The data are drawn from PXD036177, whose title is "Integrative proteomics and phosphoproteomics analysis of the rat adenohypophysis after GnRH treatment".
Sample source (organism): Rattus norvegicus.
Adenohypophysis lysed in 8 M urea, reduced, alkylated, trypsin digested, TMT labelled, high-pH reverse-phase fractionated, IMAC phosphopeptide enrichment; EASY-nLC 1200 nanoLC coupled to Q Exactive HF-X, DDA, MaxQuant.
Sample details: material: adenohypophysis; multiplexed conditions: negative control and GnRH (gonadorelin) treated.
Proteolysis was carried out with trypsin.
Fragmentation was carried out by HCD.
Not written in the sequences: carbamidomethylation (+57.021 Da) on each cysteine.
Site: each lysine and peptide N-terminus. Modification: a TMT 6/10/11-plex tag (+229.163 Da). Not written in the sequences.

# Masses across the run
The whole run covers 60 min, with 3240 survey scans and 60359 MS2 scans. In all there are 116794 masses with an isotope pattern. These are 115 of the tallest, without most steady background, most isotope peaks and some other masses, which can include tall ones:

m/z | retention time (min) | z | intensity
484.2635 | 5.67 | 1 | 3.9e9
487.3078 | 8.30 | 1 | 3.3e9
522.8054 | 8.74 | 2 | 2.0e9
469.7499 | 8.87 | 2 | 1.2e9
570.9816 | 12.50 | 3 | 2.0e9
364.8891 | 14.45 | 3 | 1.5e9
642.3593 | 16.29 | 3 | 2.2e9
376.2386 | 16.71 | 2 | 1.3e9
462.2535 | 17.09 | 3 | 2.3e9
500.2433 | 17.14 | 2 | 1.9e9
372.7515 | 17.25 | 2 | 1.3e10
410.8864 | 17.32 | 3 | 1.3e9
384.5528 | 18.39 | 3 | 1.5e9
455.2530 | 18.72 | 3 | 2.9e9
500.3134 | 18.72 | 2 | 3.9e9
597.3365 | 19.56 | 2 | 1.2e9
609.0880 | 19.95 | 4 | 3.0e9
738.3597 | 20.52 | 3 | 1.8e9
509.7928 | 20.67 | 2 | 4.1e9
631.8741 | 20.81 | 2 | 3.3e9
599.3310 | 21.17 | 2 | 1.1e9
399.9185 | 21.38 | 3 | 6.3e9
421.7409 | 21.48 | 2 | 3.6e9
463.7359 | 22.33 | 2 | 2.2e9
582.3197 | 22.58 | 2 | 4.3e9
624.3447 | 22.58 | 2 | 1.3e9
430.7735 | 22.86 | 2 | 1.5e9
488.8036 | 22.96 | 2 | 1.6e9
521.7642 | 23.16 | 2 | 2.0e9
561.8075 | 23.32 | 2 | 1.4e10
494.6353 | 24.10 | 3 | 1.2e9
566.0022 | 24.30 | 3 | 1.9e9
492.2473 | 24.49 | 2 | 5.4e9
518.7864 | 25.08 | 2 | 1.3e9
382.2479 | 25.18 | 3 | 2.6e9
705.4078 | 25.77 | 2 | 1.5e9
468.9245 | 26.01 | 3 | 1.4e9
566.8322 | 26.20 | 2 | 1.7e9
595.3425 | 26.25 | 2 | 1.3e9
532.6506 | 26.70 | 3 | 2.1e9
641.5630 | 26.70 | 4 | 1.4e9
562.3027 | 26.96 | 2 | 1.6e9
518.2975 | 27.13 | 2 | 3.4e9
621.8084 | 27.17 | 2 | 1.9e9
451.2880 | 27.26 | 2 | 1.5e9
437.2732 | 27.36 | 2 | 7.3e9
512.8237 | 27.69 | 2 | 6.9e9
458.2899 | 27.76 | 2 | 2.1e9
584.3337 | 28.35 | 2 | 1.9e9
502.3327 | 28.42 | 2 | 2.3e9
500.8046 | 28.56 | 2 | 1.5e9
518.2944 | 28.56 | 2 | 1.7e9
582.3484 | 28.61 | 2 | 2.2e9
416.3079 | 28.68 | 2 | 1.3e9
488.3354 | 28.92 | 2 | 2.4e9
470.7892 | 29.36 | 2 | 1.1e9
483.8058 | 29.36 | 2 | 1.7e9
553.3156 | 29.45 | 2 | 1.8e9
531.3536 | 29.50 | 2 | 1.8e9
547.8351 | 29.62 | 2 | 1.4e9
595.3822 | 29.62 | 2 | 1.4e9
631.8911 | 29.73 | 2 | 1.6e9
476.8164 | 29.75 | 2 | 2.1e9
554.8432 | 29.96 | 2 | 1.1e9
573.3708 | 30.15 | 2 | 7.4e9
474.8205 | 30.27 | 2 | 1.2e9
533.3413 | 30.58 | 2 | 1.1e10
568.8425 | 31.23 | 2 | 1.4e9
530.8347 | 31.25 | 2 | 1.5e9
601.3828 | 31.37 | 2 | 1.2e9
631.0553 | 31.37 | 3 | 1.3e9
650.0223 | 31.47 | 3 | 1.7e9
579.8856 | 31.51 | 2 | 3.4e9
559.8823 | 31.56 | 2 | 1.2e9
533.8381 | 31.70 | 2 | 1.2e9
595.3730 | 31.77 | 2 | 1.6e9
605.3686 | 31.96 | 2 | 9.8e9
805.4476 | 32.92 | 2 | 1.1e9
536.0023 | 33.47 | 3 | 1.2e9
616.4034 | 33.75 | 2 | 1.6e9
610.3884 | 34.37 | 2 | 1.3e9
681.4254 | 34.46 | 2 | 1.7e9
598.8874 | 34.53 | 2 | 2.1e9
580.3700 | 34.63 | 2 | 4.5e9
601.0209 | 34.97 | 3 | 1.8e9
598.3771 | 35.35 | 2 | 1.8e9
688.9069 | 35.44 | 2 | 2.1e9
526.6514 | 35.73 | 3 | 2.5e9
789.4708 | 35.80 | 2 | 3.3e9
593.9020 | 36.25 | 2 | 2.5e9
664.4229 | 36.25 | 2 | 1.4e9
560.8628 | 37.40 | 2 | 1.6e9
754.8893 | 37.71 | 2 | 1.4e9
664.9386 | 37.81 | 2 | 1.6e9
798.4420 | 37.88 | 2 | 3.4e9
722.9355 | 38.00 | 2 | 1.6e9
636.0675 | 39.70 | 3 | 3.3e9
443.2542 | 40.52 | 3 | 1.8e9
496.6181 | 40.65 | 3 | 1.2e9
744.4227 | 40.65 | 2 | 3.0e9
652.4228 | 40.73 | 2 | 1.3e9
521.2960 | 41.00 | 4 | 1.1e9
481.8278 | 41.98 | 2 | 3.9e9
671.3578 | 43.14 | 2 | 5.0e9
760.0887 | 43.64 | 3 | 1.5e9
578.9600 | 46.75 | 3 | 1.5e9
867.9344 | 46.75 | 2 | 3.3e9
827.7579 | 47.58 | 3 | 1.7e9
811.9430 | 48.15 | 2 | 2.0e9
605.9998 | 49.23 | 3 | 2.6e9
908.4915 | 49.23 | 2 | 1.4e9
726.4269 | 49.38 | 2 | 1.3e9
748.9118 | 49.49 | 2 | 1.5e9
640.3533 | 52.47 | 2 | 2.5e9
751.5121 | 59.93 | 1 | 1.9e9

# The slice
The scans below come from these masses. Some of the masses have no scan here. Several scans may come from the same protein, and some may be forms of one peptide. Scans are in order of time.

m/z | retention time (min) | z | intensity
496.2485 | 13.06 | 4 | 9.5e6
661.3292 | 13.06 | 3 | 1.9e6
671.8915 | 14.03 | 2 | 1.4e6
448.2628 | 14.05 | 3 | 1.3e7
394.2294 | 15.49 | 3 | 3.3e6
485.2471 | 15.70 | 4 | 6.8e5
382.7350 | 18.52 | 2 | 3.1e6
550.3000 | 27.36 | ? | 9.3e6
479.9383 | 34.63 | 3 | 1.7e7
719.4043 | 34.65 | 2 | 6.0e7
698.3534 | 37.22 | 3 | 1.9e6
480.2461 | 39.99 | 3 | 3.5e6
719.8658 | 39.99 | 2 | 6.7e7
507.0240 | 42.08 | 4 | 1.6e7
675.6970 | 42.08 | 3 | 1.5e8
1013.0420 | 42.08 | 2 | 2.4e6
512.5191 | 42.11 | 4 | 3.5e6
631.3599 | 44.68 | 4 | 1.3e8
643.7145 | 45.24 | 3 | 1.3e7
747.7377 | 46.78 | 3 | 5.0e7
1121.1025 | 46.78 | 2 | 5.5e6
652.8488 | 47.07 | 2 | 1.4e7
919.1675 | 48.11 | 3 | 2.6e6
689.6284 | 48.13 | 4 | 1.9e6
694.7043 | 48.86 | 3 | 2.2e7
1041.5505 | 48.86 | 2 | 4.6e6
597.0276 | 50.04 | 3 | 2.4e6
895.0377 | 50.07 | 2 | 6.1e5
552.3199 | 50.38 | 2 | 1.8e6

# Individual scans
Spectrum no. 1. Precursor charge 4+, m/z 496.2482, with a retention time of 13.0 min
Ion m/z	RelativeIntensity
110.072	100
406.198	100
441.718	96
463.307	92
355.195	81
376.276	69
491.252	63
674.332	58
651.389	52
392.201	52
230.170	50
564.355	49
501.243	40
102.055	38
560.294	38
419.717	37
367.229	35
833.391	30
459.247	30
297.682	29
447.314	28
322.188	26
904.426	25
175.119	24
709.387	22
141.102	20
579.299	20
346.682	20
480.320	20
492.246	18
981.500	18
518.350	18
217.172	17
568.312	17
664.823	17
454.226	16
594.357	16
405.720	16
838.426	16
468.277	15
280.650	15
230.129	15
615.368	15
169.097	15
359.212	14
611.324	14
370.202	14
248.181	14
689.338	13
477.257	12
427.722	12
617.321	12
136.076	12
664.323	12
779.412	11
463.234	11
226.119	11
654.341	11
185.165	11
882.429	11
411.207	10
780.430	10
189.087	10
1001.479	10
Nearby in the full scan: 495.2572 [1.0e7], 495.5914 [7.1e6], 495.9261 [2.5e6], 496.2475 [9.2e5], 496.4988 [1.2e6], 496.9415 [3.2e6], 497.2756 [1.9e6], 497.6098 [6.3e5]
Interpreted peaks:
y1+: 175.119
y2+: 322.188
y3+: 459.247
y3++: 230.129
y4++: 280.650
y5+: 689.338
y7+: 833.391
y8+: 904.426
y9+: 1001.479
y9++: 501.243
b3+: 560.294
b5+: 674.332
b6++: 406.198
b7+: 882.429
b7++: 441.718
b8+: 981.500
b8++: 491.252
y9-H2O++: 492.246
PA-CO internal: 141.102
PA internal: 169.097
PAG internal: 226.119
E immonium: 102.055
H immonium: 110.072
tag ion: 230.170
Ranking:
#1 NESGGHAVPAGSETHFR (prob. 99%)
Source protein: BolA-like protein 1 (Bola1, A0A8I6AAH7)

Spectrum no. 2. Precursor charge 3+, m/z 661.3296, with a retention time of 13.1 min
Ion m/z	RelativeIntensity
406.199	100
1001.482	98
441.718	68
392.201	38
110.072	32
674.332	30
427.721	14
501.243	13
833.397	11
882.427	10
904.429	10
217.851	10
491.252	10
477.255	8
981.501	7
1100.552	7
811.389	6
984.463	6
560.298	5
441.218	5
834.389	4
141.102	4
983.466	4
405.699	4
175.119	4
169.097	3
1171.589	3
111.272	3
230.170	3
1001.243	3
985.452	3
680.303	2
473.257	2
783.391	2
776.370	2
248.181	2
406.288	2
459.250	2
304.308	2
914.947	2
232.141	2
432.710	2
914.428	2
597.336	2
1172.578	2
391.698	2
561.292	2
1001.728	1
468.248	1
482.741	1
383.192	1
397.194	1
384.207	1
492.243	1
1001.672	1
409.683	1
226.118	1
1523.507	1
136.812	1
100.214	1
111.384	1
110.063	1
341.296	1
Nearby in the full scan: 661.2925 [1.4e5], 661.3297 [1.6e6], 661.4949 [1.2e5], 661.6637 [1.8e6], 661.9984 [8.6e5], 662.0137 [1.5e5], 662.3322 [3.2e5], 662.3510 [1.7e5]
The same neutral mass as scan 1, in a different charge state and at about the same time. The peaks in common include that scan's b8+, b8++, y1+, y3+, y7+, y8+, y9+ and y9++.
Interpreted peaks:
y1+: 175.119
y3+: 459.250
y6+: 776.370
y7+: 833.397
y8+: 904.429
y9+: 1001.482
y9++: 501.243
y10+: 1100.552
y11+: 1171.589
b2+: 473.257
b5+: 674.332
b6+: 811.389
b6++: 406.199
b7+: 882.427
b7++: 441.718
b8+: 981.501
b8++: 491.252
y9-H2O+: 983.466
y9-NH3+: 984.463
y9-H2O++: 492.243
b6-H2O++: 397.194
b7-H2O++: 432.710
b8-NH3++: 482.741
a6+: 783.391
PA-CO internal: 141.102
PA internal: 169.097
PAG internal: 226.118
H immonium: 110.072
tag ion: 230.170
Ranking:
#1 NESGGHAVPAGSETHFR (prob. 99%)
Source protein: BolA-like protein 1 (Bola1, A0A8I6AAH7)

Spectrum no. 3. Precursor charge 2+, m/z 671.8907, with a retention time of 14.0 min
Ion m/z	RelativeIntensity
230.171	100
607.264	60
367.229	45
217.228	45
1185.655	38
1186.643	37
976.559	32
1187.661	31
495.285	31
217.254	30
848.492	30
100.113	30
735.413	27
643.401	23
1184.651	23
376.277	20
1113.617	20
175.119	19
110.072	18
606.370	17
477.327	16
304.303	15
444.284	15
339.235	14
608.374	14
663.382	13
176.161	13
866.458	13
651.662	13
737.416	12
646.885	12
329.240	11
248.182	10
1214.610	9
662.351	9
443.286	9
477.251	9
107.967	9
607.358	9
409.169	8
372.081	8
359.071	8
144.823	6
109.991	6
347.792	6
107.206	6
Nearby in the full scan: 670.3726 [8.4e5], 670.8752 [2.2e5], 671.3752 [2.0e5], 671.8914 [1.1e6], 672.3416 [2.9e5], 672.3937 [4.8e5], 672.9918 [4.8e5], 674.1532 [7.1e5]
Interpreted peaks:
y1+: 376.277
y2+: 477.327
y3+: 606.370
y4+: 735.413
y5+: 848.492
y6+: 976.559
b1+: 367.229
b2+: 495.285
b3+: 608.374
b4+: 737.416
b5+: 866.458
a1+: 339.235
parent-NH3++: 663.382
H immonium: 110.072
tag ion: 230.171
Ranking:
#1 HQLEETK (prob. 99%)
Source protein: Oxysterol-binding protein (Osbp, D4A9D8)

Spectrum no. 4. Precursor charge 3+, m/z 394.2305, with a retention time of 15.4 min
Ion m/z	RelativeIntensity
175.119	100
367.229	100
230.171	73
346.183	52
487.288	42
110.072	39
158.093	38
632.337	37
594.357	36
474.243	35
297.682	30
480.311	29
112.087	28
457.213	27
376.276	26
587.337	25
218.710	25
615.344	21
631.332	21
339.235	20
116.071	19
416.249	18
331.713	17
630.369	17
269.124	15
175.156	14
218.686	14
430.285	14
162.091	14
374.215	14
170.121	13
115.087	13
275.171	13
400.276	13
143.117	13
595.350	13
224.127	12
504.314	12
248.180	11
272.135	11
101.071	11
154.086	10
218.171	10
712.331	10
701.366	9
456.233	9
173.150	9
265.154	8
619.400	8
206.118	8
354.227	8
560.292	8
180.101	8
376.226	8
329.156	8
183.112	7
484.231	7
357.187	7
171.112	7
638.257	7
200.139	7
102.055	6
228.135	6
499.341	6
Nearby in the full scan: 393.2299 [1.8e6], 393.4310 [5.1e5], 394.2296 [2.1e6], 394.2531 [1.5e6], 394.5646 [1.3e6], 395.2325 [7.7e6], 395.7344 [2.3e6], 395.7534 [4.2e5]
Interpreted peaks:
y1+: 175.119
y3+: 346.183
y4+: 474.243
y6+: 701.366
b1+: 367.229
b2+: 480.311
b3+: 594.357
b3++: 297.682
b4++: 354.227
y1-NH3+: 158.093
y2-NH3+: 272.135
y3-NH3+: 329.156
y4-H2O+: 456.233
y4-NH3+: 457.213
a1+: 339.235
LN-CO internal: 200.139
LN internal: 228.135
Q immonium: 101.071
H immonium: 110.072
R-NH3 immonium: 112.087
tag ion: 230.171
Ranking:
#1 HLNLQGNR (prob. 99%)
Source protein: CD180 molecule (Cd180, A0ABK0LDN3)

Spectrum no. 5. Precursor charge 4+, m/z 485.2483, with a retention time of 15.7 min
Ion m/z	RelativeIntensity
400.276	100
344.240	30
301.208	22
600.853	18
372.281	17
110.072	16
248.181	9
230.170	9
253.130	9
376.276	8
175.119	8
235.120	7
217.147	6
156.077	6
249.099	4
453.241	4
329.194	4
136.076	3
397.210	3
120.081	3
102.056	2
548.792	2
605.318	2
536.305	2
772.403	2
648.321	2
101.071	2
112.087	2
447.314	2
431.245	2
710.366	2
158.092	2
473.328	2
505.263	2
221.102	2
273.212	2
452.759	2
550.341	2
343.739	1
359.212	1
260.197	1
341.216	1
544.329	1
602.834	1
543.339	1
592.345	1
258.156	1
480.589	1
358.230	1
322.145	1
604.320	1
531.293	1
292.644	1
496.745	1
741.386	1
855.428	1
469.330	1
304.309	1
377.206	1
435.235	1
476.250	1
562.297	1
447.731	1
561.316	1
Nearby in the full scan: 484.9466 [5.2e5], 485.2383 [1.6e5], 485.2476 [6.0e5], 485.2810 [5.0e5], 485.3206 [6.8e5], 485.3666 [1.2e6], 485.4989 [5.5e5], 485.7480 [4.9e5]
Interpreted peaks:
y1+: 175.119
y3+: 329.194
y5+: 604.320
y6+: 741.386
y7+: 855.428
y8++: 496.745
b1+: 377.206
b2+: 505.263
y1-NH3+: 158.092
Q immonium: 101.071
E immonium: 102.056
H immonium: 110.072
R-NH3 immonium: 112.087
F immonium: 120.081
tag ion: 230.170
Ranking:
#1 M[Oxidation]QAEQLHNHFQPGR (prob. 90%)
Source protein: Tafazzin family protein (Tafazzin, A0A0G2K0X0)

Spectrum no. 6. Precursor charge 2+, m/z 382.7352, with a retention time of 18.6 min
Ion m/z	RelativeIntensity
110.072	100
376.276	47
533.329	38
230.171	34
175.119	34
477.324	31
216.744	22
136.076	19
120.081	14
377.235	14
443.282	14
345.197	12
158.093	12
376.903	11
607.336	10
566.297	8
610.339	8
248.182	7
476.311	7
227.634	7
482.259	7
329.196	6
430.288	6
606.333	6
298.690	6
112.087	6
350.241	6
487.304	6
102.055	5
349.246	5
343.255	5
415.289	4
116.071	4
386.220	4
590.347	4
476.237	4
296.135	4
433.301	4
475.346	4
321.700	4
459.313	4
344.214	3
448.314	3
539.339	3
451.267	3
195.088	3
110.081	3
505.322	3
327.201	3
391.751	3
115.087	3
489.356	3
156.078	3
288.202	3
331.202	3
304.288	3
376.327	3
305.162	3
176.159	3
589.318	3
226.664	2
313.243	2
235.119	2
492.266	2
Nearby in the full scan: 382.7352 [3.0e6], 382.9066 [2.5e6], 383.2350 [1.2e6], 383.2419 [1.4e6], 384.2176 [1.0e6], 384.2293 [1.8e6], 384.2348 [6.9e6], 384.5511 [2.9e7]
Interpreted peaks: -
Ranking: not identified

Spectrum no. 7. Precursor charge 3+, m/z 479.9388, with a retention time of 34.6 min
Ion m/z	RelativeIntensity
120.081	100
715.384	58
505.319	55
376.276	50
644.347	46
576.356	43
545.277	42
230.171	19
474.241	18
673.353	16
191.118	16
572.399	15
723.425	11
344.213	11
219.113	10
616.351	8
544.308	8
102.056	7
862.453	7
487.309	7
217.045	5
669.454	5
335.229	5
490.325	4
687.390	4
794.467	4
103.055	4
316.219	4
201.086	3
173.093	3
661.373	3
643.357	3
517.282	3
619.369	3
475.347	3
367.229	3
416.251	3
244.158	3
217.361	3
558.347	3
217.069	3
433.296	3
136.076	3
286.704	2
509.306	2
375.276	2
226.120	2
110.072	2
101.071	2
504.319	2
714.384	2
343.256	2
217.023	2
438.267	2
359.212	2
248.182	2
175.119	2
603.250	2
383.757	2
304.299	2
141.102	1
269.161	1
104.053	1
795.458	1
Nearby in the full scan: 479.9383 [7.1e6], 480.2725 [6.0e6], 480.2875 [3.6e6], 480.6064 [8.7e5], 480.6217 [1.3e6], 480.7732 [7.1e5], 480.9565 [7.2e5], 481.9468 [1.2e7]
Interpreted peaks:
y1+: 376.276
y2+: 505.319
y3+: 576.356
y4+: 723.425
y5+: 794.467
b1+: 359.212
b2+: 474.241
b3+: 545.277
b4+: 644.347
b5+: 715.384
b6+: 862.453
y2-H2O+: 487.309
y2-H2O++: 244.158
y3-H2O+: 558.347
y6-H2O++: 438.267
a3+: 517.282
a4+: 616.351
a5+: 687.390
AE-CO internal: 173.093
AF-CO internal: 191.118
AE internal: 201.086
AF internal: 219.113
E immonium: 102.056
F immonium: 120.081
tag ion: 230.171
Ranking:
#1 EDAVAFAEK (prob. 99%)
Source protein: NADH dehydrogenase [ubiquinone] iron-sulfur protein 4, mitochondrial (Ndufs4, Q5XIF3)

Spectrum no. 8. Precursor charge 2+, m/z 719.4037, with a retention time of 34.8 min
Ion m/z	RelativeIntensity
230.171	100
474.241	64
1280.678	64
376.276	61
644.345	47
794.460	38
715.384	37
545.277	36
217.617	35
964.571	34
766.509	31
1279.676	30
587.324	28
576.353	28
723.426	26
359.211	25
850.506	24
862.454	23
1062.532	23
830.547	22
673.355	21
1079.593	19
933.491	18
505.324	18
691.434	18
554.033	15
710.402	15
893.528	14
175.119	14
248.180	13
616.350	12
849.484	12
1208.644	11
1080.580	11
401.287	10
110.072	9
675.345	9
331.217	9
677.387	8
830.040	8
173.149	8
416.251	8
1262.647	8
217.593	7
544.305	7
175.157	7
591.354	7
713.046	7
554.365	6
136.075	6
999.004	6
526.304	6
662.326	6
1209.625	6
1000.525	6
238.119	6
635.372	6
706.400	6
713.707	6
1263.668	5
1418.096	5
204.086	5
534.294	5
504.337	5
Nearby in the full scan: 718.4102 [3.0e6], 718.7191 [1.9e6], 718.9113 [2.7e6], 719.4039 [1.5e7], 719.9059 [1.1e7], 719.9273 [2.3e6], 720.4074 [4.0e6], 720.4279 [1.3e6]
Same neutral mass as scan 7, in a different charge state and at about the same time. Shared peaks include scan 7's b4+, b5+, b6+, y1+, y2+, y3+, y4+ and y5+.
Interpreted peaks:
y1+: 376.276
y2+: 505.324
y3+: 576.353
y4+: 723.426
y5+: 794.460
y6+: 893.528
y7+: 964.571
y8+: 1079.593
b1+: 359.211
b2+: 474.241
b3+: 545.277
b4+: 644.345
b5+: 715.384
b6+: 862.454
b7+: 933.491
b8+: 1062.532
y4-NH3+: 706.400
a1+: 331.217
a4+: 616.350
parent-H2O++: 710.402
tag ion: 230.171
Ranking:
#1 EDAVAFAEK (prob. 99%)
Source protein: NADH dehydrogenase [ubiquinone] iron-sulfur protein 4, mitochondrial (Ndufs4, Q5XIF3)

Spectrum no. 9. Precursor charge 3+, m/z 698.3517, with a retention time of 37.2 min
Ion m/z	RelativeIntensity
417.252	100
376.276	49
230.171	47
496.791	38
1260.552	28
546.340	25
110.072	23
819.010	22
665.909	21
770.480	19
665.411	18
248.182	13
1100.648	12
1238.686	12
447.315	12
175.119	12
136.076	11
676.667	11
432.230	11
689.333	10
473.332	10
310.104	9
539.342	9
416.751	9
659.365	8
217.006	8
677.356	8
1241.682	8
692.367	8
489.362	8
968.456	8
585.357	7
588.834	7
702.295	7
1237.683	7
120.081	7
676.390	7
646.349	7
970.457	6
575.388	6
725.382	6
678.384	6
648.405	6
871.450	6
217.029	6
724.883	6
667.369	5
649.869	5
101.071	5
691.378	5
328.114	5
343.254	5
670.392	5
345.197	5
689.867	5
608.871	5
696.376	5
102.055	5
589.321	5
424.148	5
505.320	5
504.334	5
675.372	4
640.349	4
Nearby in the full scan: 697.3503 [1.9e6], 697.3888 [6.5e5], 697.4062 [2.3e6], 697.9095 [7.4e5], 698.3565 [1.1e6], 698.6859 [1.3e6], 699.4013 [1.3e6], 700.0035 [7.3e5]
Interpreted peaks:
y1+: 175.119
y10+: 1260.552
b3++: 417.252
b8++: 696.376
b9++: 724.883
F immonium: 120.081
Y immonium: 136.076
tag ion: 230.171
b9++ M+1: 725.382
Ranking:
#1 KMDPSCTIGFYCR (prob. 90%)
Source protein: Cysteine protease (Atg4c, F1M3M0)

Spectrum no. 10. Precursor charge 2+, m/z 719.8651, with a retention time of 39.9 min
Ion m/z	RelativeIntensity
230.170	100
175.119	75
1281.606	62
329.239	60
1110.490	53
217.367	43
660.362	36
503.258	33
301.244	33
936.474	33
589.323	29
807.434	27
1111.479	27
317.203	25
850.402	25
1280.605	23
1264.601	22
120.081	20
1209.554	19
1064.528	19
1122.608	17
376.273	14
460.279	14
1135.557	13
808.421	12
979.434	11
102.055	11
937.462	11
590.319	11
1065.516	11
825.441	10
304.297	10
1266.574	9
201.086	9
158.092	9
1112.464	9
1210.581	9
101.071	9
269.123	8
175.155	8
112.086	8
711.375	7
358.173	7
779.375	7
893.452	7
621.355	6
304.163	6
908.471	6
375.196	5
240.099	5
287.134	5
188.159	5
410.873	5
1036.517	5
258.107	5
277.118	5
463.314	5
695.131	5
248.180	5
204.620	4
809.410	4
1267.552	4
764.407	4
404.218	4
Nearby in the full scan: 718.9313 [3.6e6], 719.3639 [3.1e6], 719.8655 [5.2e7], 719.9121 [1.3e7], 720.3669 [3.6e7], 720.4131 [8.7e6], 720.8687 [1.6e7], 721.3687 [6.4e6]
Interpreted peaks:
y1+: 175.119
y2+: 304.163
y3+: 375.196
y4+: 503.258
y6+: 779.375
y7+: 850.402
y8+: 979.434
y9+: 1110.490
b1+: 329.239
b2+: 460.279
b3+: 589.323
b4+: 660.362
b5+: 807.434
b6+: 936.474
b7+: 1064.528
b8+: 1135.557
b9+: 1264.601
y1-NH3+: 158.092
y2-NH3+: 287.134
y3-NH3+: 358.173
a1+: 301.244
a6+: 908.471
EA internal: 201.086
EQ-H2O internal: 240.099
EQ internal: 258.107
FE internal: 277.118
Q immonium: 101.071
E immonium: 102.055
R-NH3 immonium: 112.086
F immonium: 120.081
tag ion: 230.170
Ranking:
#1 VMEAFEQAER (prob. 99%)
Source protein: 2-oxoisovalerate dehydrogenase subunit alpha, mitochondrial (Bckdha, P11960)

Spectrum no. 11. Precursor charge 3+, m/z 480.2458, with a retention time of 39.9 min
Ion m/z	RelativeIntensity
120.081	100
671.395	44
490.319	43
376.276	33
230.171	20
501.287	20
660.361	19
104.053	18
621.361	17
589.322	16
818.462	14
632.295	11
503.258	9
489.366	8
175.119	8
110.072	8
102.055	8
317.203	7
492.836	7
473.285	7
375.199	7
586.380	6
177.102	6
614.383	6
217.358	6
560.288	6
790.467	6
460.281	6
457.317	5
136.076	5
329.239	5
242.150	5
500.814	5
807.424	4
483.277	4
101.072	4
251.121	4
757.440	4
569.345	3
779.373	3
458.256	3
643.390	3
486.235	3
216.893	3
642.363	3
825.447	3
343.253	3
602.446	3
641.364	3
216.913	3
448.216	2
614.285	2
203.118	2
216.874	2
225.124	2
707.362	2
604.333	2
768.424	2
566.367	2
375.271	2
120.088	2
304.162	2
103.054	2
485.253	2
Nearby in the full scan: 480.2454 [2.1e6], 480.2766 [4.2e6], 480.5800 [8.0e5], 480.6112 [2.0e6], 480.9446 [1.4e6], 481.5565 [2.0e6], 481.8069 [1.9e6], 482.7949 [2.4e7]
Same neutral mass as scan 10, in a different charge state and at about the same time. The peaks in common include that scan's b3+, b4+, b5+, y1+, y2+, y3+, y4+ and y6+.
Interpreted peaks:
y1+: 175.119
y2+: 304.162
y3+: 375.199
y4+: 503.258
y5+: 632.295
y6+: 779.373
b1+: 329.239
b2+: 460.281
b3+: 589.322
b4+: 660.361
b5+: 807.424
y4-NH3+: 486.235
y5-H2O+: 614.285
Q immonium: 101.072
E immonium: 102.055
M immonium: 104.053
F immonium: 120.081
tag ion: 230.171
Ranking:
#1 VMEAFEQAER (prob. 99%)
Source protein: 2-oxoisovalerate dehydrogenase subunit alpha, mitochondrial (Bckdha, P11960)
Likely also present: SPSIGFMNK (3+), giving y1+ 376.276, y2+ 490.319, b3+ 501.287, y3+ 621.361, b5+ 671.395, y4+ 768.424, b6+ 818.462, y5+ 825.447

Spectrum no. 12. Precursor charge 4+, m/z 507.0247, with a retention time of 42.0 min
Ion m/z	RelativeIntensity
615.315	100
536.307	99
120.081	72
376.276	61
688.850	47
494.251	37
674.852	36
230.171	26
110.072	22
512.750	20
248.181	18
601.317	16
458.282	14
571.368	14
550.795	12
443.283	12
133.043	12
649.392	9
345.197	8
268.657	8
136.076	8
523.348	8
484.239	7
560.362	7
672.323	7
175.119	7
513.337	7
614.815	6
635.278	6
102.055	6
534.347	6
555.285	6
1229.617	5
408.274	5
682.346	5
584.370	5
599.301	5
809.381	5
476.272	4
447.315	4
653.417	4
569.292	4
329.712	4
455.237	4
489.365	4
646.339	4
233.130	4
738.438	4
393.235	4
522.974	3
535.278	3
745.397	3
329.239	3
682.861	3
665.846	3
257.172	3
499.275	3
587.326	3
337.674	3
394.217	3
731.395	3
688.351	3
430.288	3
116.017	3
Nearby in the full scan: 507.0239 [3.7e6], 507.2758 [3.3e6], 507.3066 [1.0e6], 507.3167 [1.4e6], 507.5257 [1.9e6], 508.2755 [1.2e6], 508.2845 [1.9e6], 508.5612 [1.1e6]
Interpreted peaks:
y1+: 376.276
y2+: 536.307
y2++: 268.657
y3+: 649.392
b1+: 345.197
b2+: 458.282
b3+: 587.326
b6++: 494.251
b7++: 550.795
b8+: 1229.617
b8++: 615.315
b9++: 688.850
b10++: 745.397
a2+: 430.288
E immonium: 102.055
F immonium: 120.081
C(cam) immonium: 133.043
tag ion: 230.171
Ranking:
#1 DIEREDIEFICK (prob. 99%)
Source protein: T-complex protein 1 subunit delta (Cct4, Q7TPB1)

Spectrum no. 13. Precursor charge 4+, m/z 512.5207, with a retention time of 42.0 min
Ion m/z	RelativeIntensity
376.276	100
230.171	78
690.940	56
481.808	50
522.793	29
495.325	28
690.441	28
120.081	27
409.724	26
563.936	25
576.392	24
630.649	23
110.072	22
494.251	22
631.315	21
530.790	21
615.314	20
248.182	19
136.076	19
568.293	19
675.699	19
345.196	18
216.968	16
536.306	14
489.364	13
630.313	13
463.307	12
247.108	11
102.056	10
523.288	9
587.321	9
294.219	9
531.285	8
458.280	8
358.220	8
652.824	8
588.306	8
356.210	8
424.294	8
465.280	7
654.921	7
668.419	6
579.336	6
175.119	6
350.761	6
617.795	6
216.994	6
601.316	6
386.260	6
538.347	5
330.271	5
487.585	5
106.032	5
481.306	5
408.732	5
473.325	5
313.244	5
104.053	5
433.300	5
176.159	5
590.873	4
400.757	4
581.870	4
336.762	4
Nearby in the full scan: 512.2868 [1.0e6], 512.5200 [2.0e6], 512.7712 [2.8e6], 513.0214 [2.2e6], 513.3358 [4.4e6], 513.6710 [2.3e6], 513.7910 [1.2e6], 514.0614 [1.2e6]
Interpreted peaks: -
Ranking: not identified

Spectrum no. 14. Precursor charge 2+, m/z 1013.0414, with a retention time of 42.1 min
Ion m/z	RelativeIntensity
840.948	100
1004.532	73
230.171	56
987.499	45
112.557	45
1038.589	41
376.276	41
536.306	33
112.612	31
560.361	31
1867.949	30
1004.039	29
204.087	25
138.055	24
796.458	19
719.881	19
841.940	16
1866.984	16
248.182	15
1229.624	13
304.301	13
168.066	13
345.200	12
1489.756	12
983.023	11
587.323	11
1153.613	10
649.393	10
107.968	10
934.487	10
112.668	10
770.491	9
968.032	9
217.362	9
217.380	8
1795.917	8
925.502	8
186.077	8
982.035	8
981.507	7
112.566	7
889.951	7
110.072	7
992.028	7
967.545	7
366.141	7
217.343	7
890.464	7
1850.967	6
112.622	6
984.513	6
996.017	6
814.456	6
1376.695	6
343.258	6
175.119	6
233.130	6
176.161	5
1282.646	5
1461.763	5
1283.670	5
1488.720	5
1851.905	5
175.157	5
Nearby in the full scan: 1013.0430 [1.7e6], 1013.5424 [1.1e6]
Same neutral mass as scan 12, at another charge and at about the same time. The peaks in common include that scan's b1+, b3+, b8+, y1+, y2+ and y3+.
Interpreted peaks:
y1+: 376.276
y2+: 536.306
y3+: 649.393
y4+: 796.458
y5+: 925.502
y6+: 1038.589
y7+: 1153.613
y8+: 1282.646
y9++: 719.881
y11++: 840.948
b1+: 345.200
b3+: 587.323
b6+: 987.499
b8+: 1229.624
b9+: 1376.695
b10+: 1489.756
parent-H2O++: 1004.039
parent-NH3++: 1004.532
tag ion: 230.171
Ranking:
#1 DIEREDIEFICK (prob. 99%)
Source protein: T-complex protein 1 subunit delta (Cct4, Q7TPB1)

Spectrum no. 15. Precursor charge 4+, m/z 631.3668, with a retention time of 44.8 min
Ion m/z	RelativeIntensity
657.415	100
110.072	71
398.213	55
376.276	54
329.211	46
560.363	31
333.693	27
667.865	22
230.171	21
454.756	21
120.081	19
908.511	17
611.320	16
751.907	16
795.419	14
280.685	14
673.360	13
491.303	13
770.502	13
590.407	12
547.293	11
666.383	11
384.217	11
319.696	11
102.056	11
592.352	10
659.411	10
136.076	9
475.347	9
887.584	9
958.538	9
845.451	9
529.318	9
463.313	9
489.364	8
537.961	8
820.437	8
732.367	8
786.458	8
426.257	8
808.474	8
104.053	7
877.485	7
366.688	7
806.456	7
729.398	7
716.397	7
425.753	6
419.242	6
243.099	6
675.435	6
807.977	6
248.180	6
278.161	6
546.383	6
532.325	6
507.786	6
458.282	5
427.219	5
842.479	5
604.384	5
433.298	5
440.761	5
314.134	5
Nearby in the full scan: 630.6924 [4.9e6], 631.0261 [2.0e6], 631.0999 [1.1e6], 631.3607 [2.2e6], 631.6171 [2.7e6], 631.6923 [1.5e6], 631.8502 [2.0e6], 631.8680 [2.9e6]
Interpreted peaks:
y1+: 376.276
y2+: 463.313
y3+: 560.363
y3++: 280.685
y4+: 657.415
y4++: 329.211
y5+: 770.502
y13++: 807.977
b3+: 529.318
b4+: 666.383
b4++: 333.693
b5+: 795.419
b5++: 398.213
b6+: 908.511
b6++: 454.756
b9++: 611.320
b10++: 667.865
b12++: 751.907
b13++: 820.437
b13+++: 547.293
PSE internal: 314.134
LPAH internal: 419.242
ELPS internal: 427.219
PAHLL internal: 532.325
E immonium: 102.056
H immonium: 110.072
tag ion: 230.171
y13++ M+1: 808.474
Ranking:
#1 LEGHELPSELPAHLLPPSK (prob. 99%)
Source protein: EH domain-containing protein 3 (Ehd3, Q8R491)

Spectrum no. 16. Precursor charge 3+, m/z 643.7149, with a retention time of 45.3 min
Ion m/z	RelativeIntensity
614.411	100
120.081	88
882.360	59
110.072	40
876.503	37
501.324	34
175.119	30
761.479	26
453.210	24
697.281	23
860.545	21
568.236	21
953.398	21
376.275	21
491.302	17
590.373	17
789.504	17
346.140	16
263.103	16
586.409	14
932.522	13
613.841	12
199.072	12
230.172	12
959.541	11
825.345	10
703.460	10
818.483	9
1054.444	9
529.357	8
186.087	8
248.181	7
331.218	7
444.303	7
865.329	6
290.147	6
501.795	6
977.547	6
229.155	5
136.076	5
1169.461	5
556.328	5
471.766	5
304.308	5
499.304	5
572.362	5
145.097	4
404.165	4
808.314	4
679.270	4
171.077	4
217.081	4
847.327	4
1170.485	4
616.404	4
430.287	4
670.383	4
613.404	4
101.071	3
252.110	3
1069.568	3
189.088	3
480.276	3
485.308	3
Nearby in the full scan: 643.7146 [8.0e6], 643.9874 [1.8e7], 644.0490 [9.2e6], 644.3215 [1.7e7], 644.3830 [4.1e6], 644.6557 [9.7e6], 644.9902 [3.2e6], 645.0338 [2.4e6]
Interpreted peaks:
y1+: 376.275
y2+: 491.302
y3+: 590.373
y4+: 703.460
y5+: 818.483
y6+: 932.522
b1+: 331.218
b2+: 430.287
b3+: 529.357
b5+: 789.504
b6+: 860.545
b7++: 499.304
b8++: 556.328
b9++: 613.841
b10++: 670.383
y3-H2O+: 572.362
H immonium: 110.072
F immonium: 120.081
tag ion: 230.172
Ranking:
#1 TVVLFAHNDLVDK (prob. 99%)
Source protein: DNA replication licensing factor MCM4 (Mcm4, A6JSR9)

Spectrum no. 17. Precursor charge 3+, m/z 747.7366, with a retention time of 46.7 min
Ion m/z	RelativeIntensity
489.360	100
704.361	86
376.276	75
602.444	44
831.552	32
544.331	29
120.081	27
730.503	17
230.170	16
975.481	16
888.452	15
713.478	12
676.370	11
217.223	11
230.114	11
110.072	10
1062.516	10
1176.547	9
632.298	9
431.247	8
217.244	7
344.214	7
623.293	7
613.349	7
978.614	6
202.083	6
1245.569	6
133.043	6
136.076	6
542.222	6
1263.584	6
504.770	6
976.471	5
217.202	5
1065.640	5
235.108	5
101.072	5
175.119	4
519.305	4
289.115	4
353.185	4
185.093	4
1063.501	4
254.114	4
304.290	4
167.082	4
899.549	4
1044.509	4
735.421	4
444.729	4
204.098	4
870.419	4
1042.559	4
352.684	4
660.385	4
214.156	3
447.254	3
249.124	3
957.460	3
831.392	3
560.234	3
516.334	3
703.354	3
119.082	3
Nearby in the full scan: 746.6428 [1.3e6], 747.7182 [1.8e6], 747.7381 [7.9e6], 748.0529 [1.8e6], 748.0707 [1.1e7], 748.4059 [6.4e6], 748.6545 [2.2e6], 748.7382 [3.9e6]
Interpreted peaks:
y1+: 376.276
y2+: 489.360
y3+: 602.444
y4+: 730.503
y5+: 831.552
y6+: 978.614
y7+: 1065.640
b1+: 344.214
b2+: 431.247
b3+: 544.331
b4+: 704.361
b6+: 888.452
b7+: 975.481
b8+: 1062.516
b9+: 1176.547
b10+: 1263.584
y4-NH3+: 713.478
b7-H2O+: 957.460
b8-H2O+: 1044.509
b10-H2O+: 1245.569
a3+: 516.334
a4+: 676.370
PS-H2O internal: 167.082
PS internal: 185.093
SN internal: 202.083
TQ internal: 230.114
SF internal: 235.108
FT internal: 249.124
SSN internal: 289.115
PSSSNS internal: 560.234
Q immonium: 101.072
F immonium: 120.081
C(cam) immonium: 133.043
tag ion: 230.170
Ranking:
#1 NSLCPSSSNSFTQLLK (prob. 99%)
Source protein: CD81 antigen (Cd81, Q62745)

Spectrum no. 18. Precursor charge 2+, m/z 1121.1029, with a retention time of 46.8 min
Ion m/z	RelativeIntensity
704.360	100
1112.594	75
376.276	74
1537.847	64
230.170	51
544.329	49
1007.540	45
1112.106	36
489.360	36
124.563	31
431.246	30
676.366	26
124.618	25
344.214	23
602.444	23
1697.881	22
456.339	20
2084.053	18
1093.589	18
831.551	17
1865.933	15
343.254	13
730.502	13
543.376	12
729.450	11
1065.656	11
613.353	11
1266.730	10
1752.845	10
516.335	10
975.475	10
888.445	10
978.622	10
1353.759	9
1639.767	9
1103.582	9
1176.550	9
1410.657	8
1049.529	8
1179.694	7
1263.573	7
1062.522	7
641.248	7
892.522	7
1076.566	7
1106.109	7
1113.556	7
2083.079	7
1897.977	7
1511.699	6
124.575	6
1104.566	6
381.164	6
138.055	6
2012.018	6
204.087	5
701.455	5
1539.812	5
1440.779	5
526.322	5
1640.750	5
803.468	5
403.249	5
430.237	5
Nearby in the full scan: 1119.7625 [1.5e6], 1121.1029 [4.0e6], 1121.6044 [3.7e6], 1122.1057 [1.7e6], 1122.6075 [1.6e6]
Same neutral mass as scan 17, in a different charge state and at about the same time. Shared peaks include scan 17's b10+, y1+, y2+, y3+, y4+, y5+, y6+ and y7+.
Interpreted peaks:
y1+: 376.276
y2+: 489.360
y3+: 602.444
y4+: 730.502
y5+: 831.551
y6+: 978.622
y7+: 1065.656
y8+: 1179.694
y9+: 1266.730
y10+: 1353.759
y11+: 1440.779
y12+: 1537.847
y13+: 1697.881
y15+: 1897.977
b1+: 344.214
b2+: 431.246
b3+: 544.329
b4+: 704.360
b6+: 888.445
b7+: 975.475
b9+: 1176.550
b10+: 1263.573
b11+: 1410.657
b12+: 1511.699
b13+: 1639.767
b14+: 1752.845
b15+: 1865.933
b3-H2O+: 526.322
a2+: 403.249
a3+: 516.335
a4+: 676.366
parent-H2O++: 1112.106
parent-NH3++: 1112.594
tag ion: 230.170
Ranking:
#1 NSLCPSSSNSFTQLLK (prob. 99%)
Source protein: CD81 antigen (Cd81, Q62745)

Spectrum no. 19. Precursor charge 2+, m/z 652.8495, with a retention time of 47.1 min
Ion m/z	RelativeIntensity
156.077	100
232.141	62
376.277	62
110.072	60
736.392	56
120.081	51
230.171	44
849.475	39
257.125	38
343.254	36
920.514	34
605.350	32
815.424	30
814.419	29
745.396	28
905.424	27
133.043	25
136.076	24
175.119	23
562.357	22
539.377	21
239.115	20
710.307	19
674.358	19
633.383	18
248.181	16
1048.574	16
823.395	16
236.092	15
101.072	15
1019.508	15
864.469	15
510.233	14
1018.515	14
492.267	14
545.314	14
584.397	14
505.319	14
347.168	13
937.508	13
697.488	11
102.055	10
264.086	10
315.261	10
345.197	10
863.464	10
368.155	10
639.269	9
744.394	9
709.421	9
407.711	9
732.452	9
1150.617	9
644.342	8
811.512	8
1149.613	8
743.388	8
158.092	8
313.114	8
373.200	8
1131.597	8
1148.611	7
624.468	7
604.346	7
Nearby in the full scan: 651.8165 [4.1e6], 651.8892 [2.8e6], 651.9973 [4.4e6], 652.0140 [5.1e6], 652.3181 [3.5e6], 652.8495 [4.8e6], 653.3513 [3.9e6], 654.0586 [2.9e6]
Interpreted peaks:
y1+: 156.077
y2+: 257.125
b1+: 345.197
b2+: 492.267
b3+: 605.350
b4+: 736.392
b5+: 849.475
b6+: 920.514
b7+: 1048.574
b8+: 1149.613
y2-H2O+: 239.115
y3-NH3+: 368.155
Q immonium: 101.072
H immonium: 110.072
F immonium: 120.081
tag ion: 230.171
b8+ M+1: 1150.617
Ranking:
#1 DFLMLAQTH (prob. 99%)
Source protein: Oxysterol-binding protein (Osbp, D4A9D8)

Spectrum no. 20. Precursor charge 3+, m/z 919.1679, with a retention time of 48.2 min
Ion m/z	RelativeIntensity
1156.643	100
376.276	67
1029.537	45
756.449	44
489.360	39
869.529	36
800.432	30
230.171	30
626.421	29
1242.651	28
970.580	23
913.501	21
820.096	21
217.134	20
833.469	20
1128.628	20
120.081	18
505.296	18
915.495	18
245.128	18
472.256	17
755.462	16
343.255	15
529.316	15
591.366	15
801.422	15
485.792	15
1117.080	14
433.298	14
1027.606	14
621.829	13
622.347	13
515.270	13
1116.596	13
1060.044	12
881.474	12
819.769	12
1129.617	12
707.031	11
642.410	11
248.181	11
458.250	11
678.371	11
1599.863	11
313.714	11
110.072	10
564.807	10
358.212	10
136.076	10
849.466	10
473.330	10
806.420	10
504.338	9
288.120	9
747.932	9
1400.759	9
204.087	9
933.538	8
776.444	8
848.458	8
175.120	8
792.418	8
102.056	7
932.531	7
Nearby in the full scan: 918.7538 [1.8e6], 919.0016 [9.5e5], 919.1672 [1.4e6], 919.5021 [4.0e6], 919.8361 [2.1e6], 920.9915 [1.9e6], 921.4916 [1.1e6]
Interpreted peaks:
y1+: 376.276
y2+: 489.360
y3+: 626.421
y3++: 313.714
y4+: 755.462
y5+: 915.495
y5++: 458.250
y6+: 1029.537
y6++: 515.270
y7++: 564.807
y8+: 1242.651
y8++: 621.829
y9++: 678.371
y11+: 1599.863
y11++: 800.432
b1+: 343.255
b3+: 529.316
b4+: 642.410
b5+: 756.449
b6+: 869.529
b7+: 970.580
b8+: 1027.606
b9+: 1156.643
b11+: 1400.759
parent-NH3+++: 913.501
PF-CO internal: 217.134
PF internal: 245.128
TGE internal: 288.120
PFL internal: 358.212
PFLN internal: 472.256
E immonium: 102.056
H immonium: 110.072
F immonium: 120.081
tag ion: 230.171
Ranking:
#1 LGEINITGEPFLNVNCEHIK (prob. 99%)
Source protein: DNA replication licensing factor MCM4 (Mcm4, A6JSR9)

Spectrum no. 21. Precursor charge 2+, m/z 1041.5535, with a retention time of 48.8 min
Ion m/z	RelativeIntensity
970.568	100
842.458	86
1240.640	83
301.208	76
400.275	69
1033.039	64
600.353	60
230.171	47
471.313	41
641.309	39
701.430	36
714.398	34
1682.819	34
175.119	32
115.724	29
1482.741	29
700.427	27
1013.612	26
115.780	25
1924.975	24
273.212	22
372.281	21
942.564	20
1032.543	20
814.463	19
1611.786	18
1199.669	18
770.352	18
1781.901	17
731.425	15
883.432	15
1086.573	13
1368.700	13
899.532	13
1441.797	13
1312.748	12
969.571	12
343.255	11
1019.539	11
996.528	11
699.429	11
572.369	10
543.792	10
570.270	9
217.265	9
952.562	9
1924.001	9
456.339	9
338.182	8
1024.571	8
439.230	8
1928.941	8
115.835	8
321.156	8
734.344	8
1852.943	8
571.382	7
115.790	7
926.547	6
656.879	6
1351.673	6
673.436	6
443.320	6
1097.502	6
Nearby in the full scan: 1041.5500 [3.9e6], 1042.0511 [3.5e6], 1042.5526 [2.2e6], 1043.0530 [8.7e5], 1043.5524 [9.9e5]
Interpreted peaks:
y1+: 175.119
y2+: 338.182
y3+: 439.230
y4+: 570.270
y5+: 641.309
y6+: 770.352
y7+: 883.432
y8+: 996.528
y10+: 1240.640
y11+: 1368.700
y12+: 1482.741
y13+: 1611.786
y14+: 1682.819
y15+: 1781.901
b1+: 301.208
b2+: 400.275
b3+: 471.313
b4+: 600.353
b5+: 714.398
b6+: 842.458
b8+: 1086.573
b9+: 1199.669
b10+: 1312.748
b11+: 1441.797
y2-NH3+: 321.156
y11-NH3+: 1351.673
a1+: 273.212
a2+: 372.281
a3+: 443.320
a6+: 814.463
parent-H2O++: 1032.543
parent-NH3++: 1033.039
tag ion: 230.171
Ranking:
#1 AVAENQPFLIEAMTYR (prob. 99%)
Source protein: 2-oxoisovalerate dehydrogenase subunit alpha, mitochondrial (Bckdha, P11960)

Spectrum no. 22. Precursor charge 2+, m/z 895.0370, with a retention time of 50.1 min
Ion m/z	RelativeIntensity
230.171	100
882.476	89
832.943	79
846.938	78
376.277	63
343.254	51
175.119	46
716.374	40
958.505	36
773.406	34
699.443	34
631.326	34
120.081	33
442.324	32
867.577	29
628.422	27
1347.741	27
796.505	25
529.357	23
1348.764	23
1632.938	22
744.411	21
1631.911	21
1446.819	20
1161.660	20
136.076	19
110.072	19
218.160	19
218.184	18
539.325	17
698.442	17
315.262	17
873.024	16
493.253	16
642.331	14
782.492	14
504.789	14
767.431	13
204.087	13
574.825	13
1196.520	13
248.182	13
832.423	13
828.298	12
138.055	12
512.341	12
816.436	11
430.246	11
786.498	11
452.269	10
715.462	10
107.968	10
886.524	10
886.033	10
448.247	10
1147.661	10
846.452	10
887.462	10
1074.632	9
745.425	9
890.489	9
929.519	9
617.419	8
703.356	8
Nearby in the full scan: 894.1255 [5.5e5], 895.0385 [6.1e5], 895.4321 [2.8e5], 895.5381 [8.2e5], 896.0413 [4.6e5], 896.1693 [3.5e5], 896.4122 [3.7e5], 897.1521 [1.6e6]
Interpreted peaks:
y1+: 175.119
y8+: 890.489
y10+: 1074.632
y11+: 1161.660
y13+: 1347.741
y14+: 1446.819
b1+: 343.254
b2+: 442.324
b3+: 529.357
b4+: 628.422
b5+: 715.462
b6+: 786.498
a1+: 315.262
parent-H2O++: 886.033
parent-NH3++: 886.524
tag ion: 230.171
Ranking:
#1 LVSVSALTLATETVR (prob. 99%)
Source protein: T-complex protein 1 subunit delta (Cct4, Q7TPB1)

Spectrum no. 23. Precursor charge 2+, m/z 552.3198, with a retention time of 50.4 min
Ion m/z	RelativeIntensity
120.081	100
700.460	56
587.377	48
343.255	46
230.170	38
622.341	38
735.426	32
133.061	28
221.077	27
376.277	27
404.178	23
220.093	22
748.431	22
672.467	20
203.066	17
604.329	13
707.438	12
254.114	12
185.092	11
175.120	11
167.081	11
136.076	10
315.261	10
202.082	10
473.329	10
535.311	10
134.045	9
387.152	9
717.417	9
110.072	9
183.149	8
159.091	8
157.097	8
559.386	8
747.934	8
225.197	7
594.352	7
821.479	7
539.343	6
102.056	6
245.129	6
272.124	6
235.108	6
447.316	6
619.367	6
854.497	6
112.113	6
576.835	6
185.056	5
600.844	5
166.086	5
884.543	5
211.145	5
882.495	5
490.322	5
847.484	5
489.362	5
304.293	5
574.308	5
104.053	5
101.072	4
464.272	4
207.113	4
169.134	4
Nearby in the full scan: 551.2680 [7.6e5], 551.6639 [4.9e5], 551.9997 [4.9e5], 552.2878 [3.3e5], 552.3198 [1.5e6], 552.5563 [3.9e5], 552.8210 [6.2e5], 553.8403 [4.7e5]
Interpreted peaks: -
Ranking: no confident match

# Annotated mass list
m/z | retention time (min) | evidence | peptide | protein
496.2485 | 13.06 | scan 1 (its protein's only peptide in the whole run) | NESGGHAVPAGSETHFR | Bola1 (rests on one peptide)
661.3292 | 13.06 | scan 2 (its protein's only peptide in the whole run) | NESGGHAVPAGSETHFR | Bola1 (rests on one peptide)
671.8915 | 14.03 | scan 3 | HQLEETK | Osbp
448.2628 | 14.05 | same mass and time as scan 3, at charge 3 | HQLEETK | Osbp
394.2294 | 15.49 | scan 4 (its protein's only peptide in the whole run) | HLNLQGNR | Cd180 (rests on one peptide)
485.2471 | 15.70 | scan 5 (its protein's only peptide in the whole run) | M[Oxidation]QAEQLHNHFQPGR | Tafazzin (rests on one peptide)
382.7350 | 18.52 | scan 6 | unassigned | -
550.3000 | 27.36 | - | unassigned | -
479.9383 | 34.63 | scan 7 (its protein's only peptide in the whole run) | EDAVAFAEK | Ndufs4 (rests on one peptide)
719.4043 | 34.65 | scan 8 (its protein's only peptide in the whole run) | EDAVAFAEK | Ndufs4 (rests on one peptide)
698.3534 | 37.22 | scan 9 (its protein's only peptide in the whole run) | KMDPSCTIGFYCR | Atg4c (rests on one peptide)
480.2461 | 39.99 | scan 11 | VMEAFEQAER | Bckdha
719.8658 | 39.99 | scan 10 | VMEAFEQAER | Bckdha
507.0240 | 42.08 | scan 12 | DIEREDIEFICK | Cct4
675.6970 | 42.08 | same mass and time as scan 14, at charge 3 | DIEREDIEFICK | Cct4
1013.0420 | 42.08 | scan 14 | DIEREDIEFICK | Cct4
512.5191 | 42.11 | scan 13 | unassigned | -
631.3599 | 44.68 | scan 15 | LEGHELPSELPAHLLPPSK | Ehd3
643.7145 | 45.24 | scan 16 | TVVLFAHNDLVDK | Mcm4
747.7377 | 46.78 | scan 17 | NSLCPSSSNSFTQLLK | Cd81
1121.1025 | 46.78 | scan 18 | NSLCPSSSNSFTQLLK | Cd81
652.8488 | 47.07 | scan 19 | DFLMLAQTH | Osbp
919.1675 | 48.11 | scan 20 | LGEINITGEPFLNVNCEHIK | Mcm4
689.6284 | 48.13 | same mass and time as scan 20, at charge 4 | LGEINITGEPFLNVNCEHIK | Mcm4
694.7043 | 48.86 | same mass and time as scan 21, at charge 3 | AVAENQPFLIEAMTYR | Bckdha
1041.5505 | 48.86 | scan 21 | AVAENQPFLIEAMTYR | Bckdha
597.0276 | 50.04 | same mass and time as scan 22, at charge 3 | LVSVSALTLATETVR | Cct4
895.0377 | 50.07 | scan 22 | LVSVSALTLATETVR | Cct4
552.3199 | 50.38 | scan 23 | unassigned | -

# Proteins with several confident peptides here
- Scans 3 and 19: 2 peptides of Oxysterol-binding protein (Osbp, D4A9D8). These scans cover residues 276-284 and 394-400 of its 805 residues.
- Scans 10, 11 and 21: 2 peptides of 2-oxoisovalerate dehydrogenase subunit alpha, mitochondrial (Bckdha, P11960). These scans cover residues 313-328 and 386-395 of its 441 residues.
- Scans 12, 14 and 22: 2 peptides of T-complex protein 1 subunit delta (Cct4, Q7TPB1). These scans cover residues 327-338 and 513-527 of its 539 residues.
- Scans 16 and 20: 2 peptides of DNA replication licensing factor MCM4 (Mcm4, A6JSR9). These scans cover residues 196-215 and 368-380 of its 862 residues.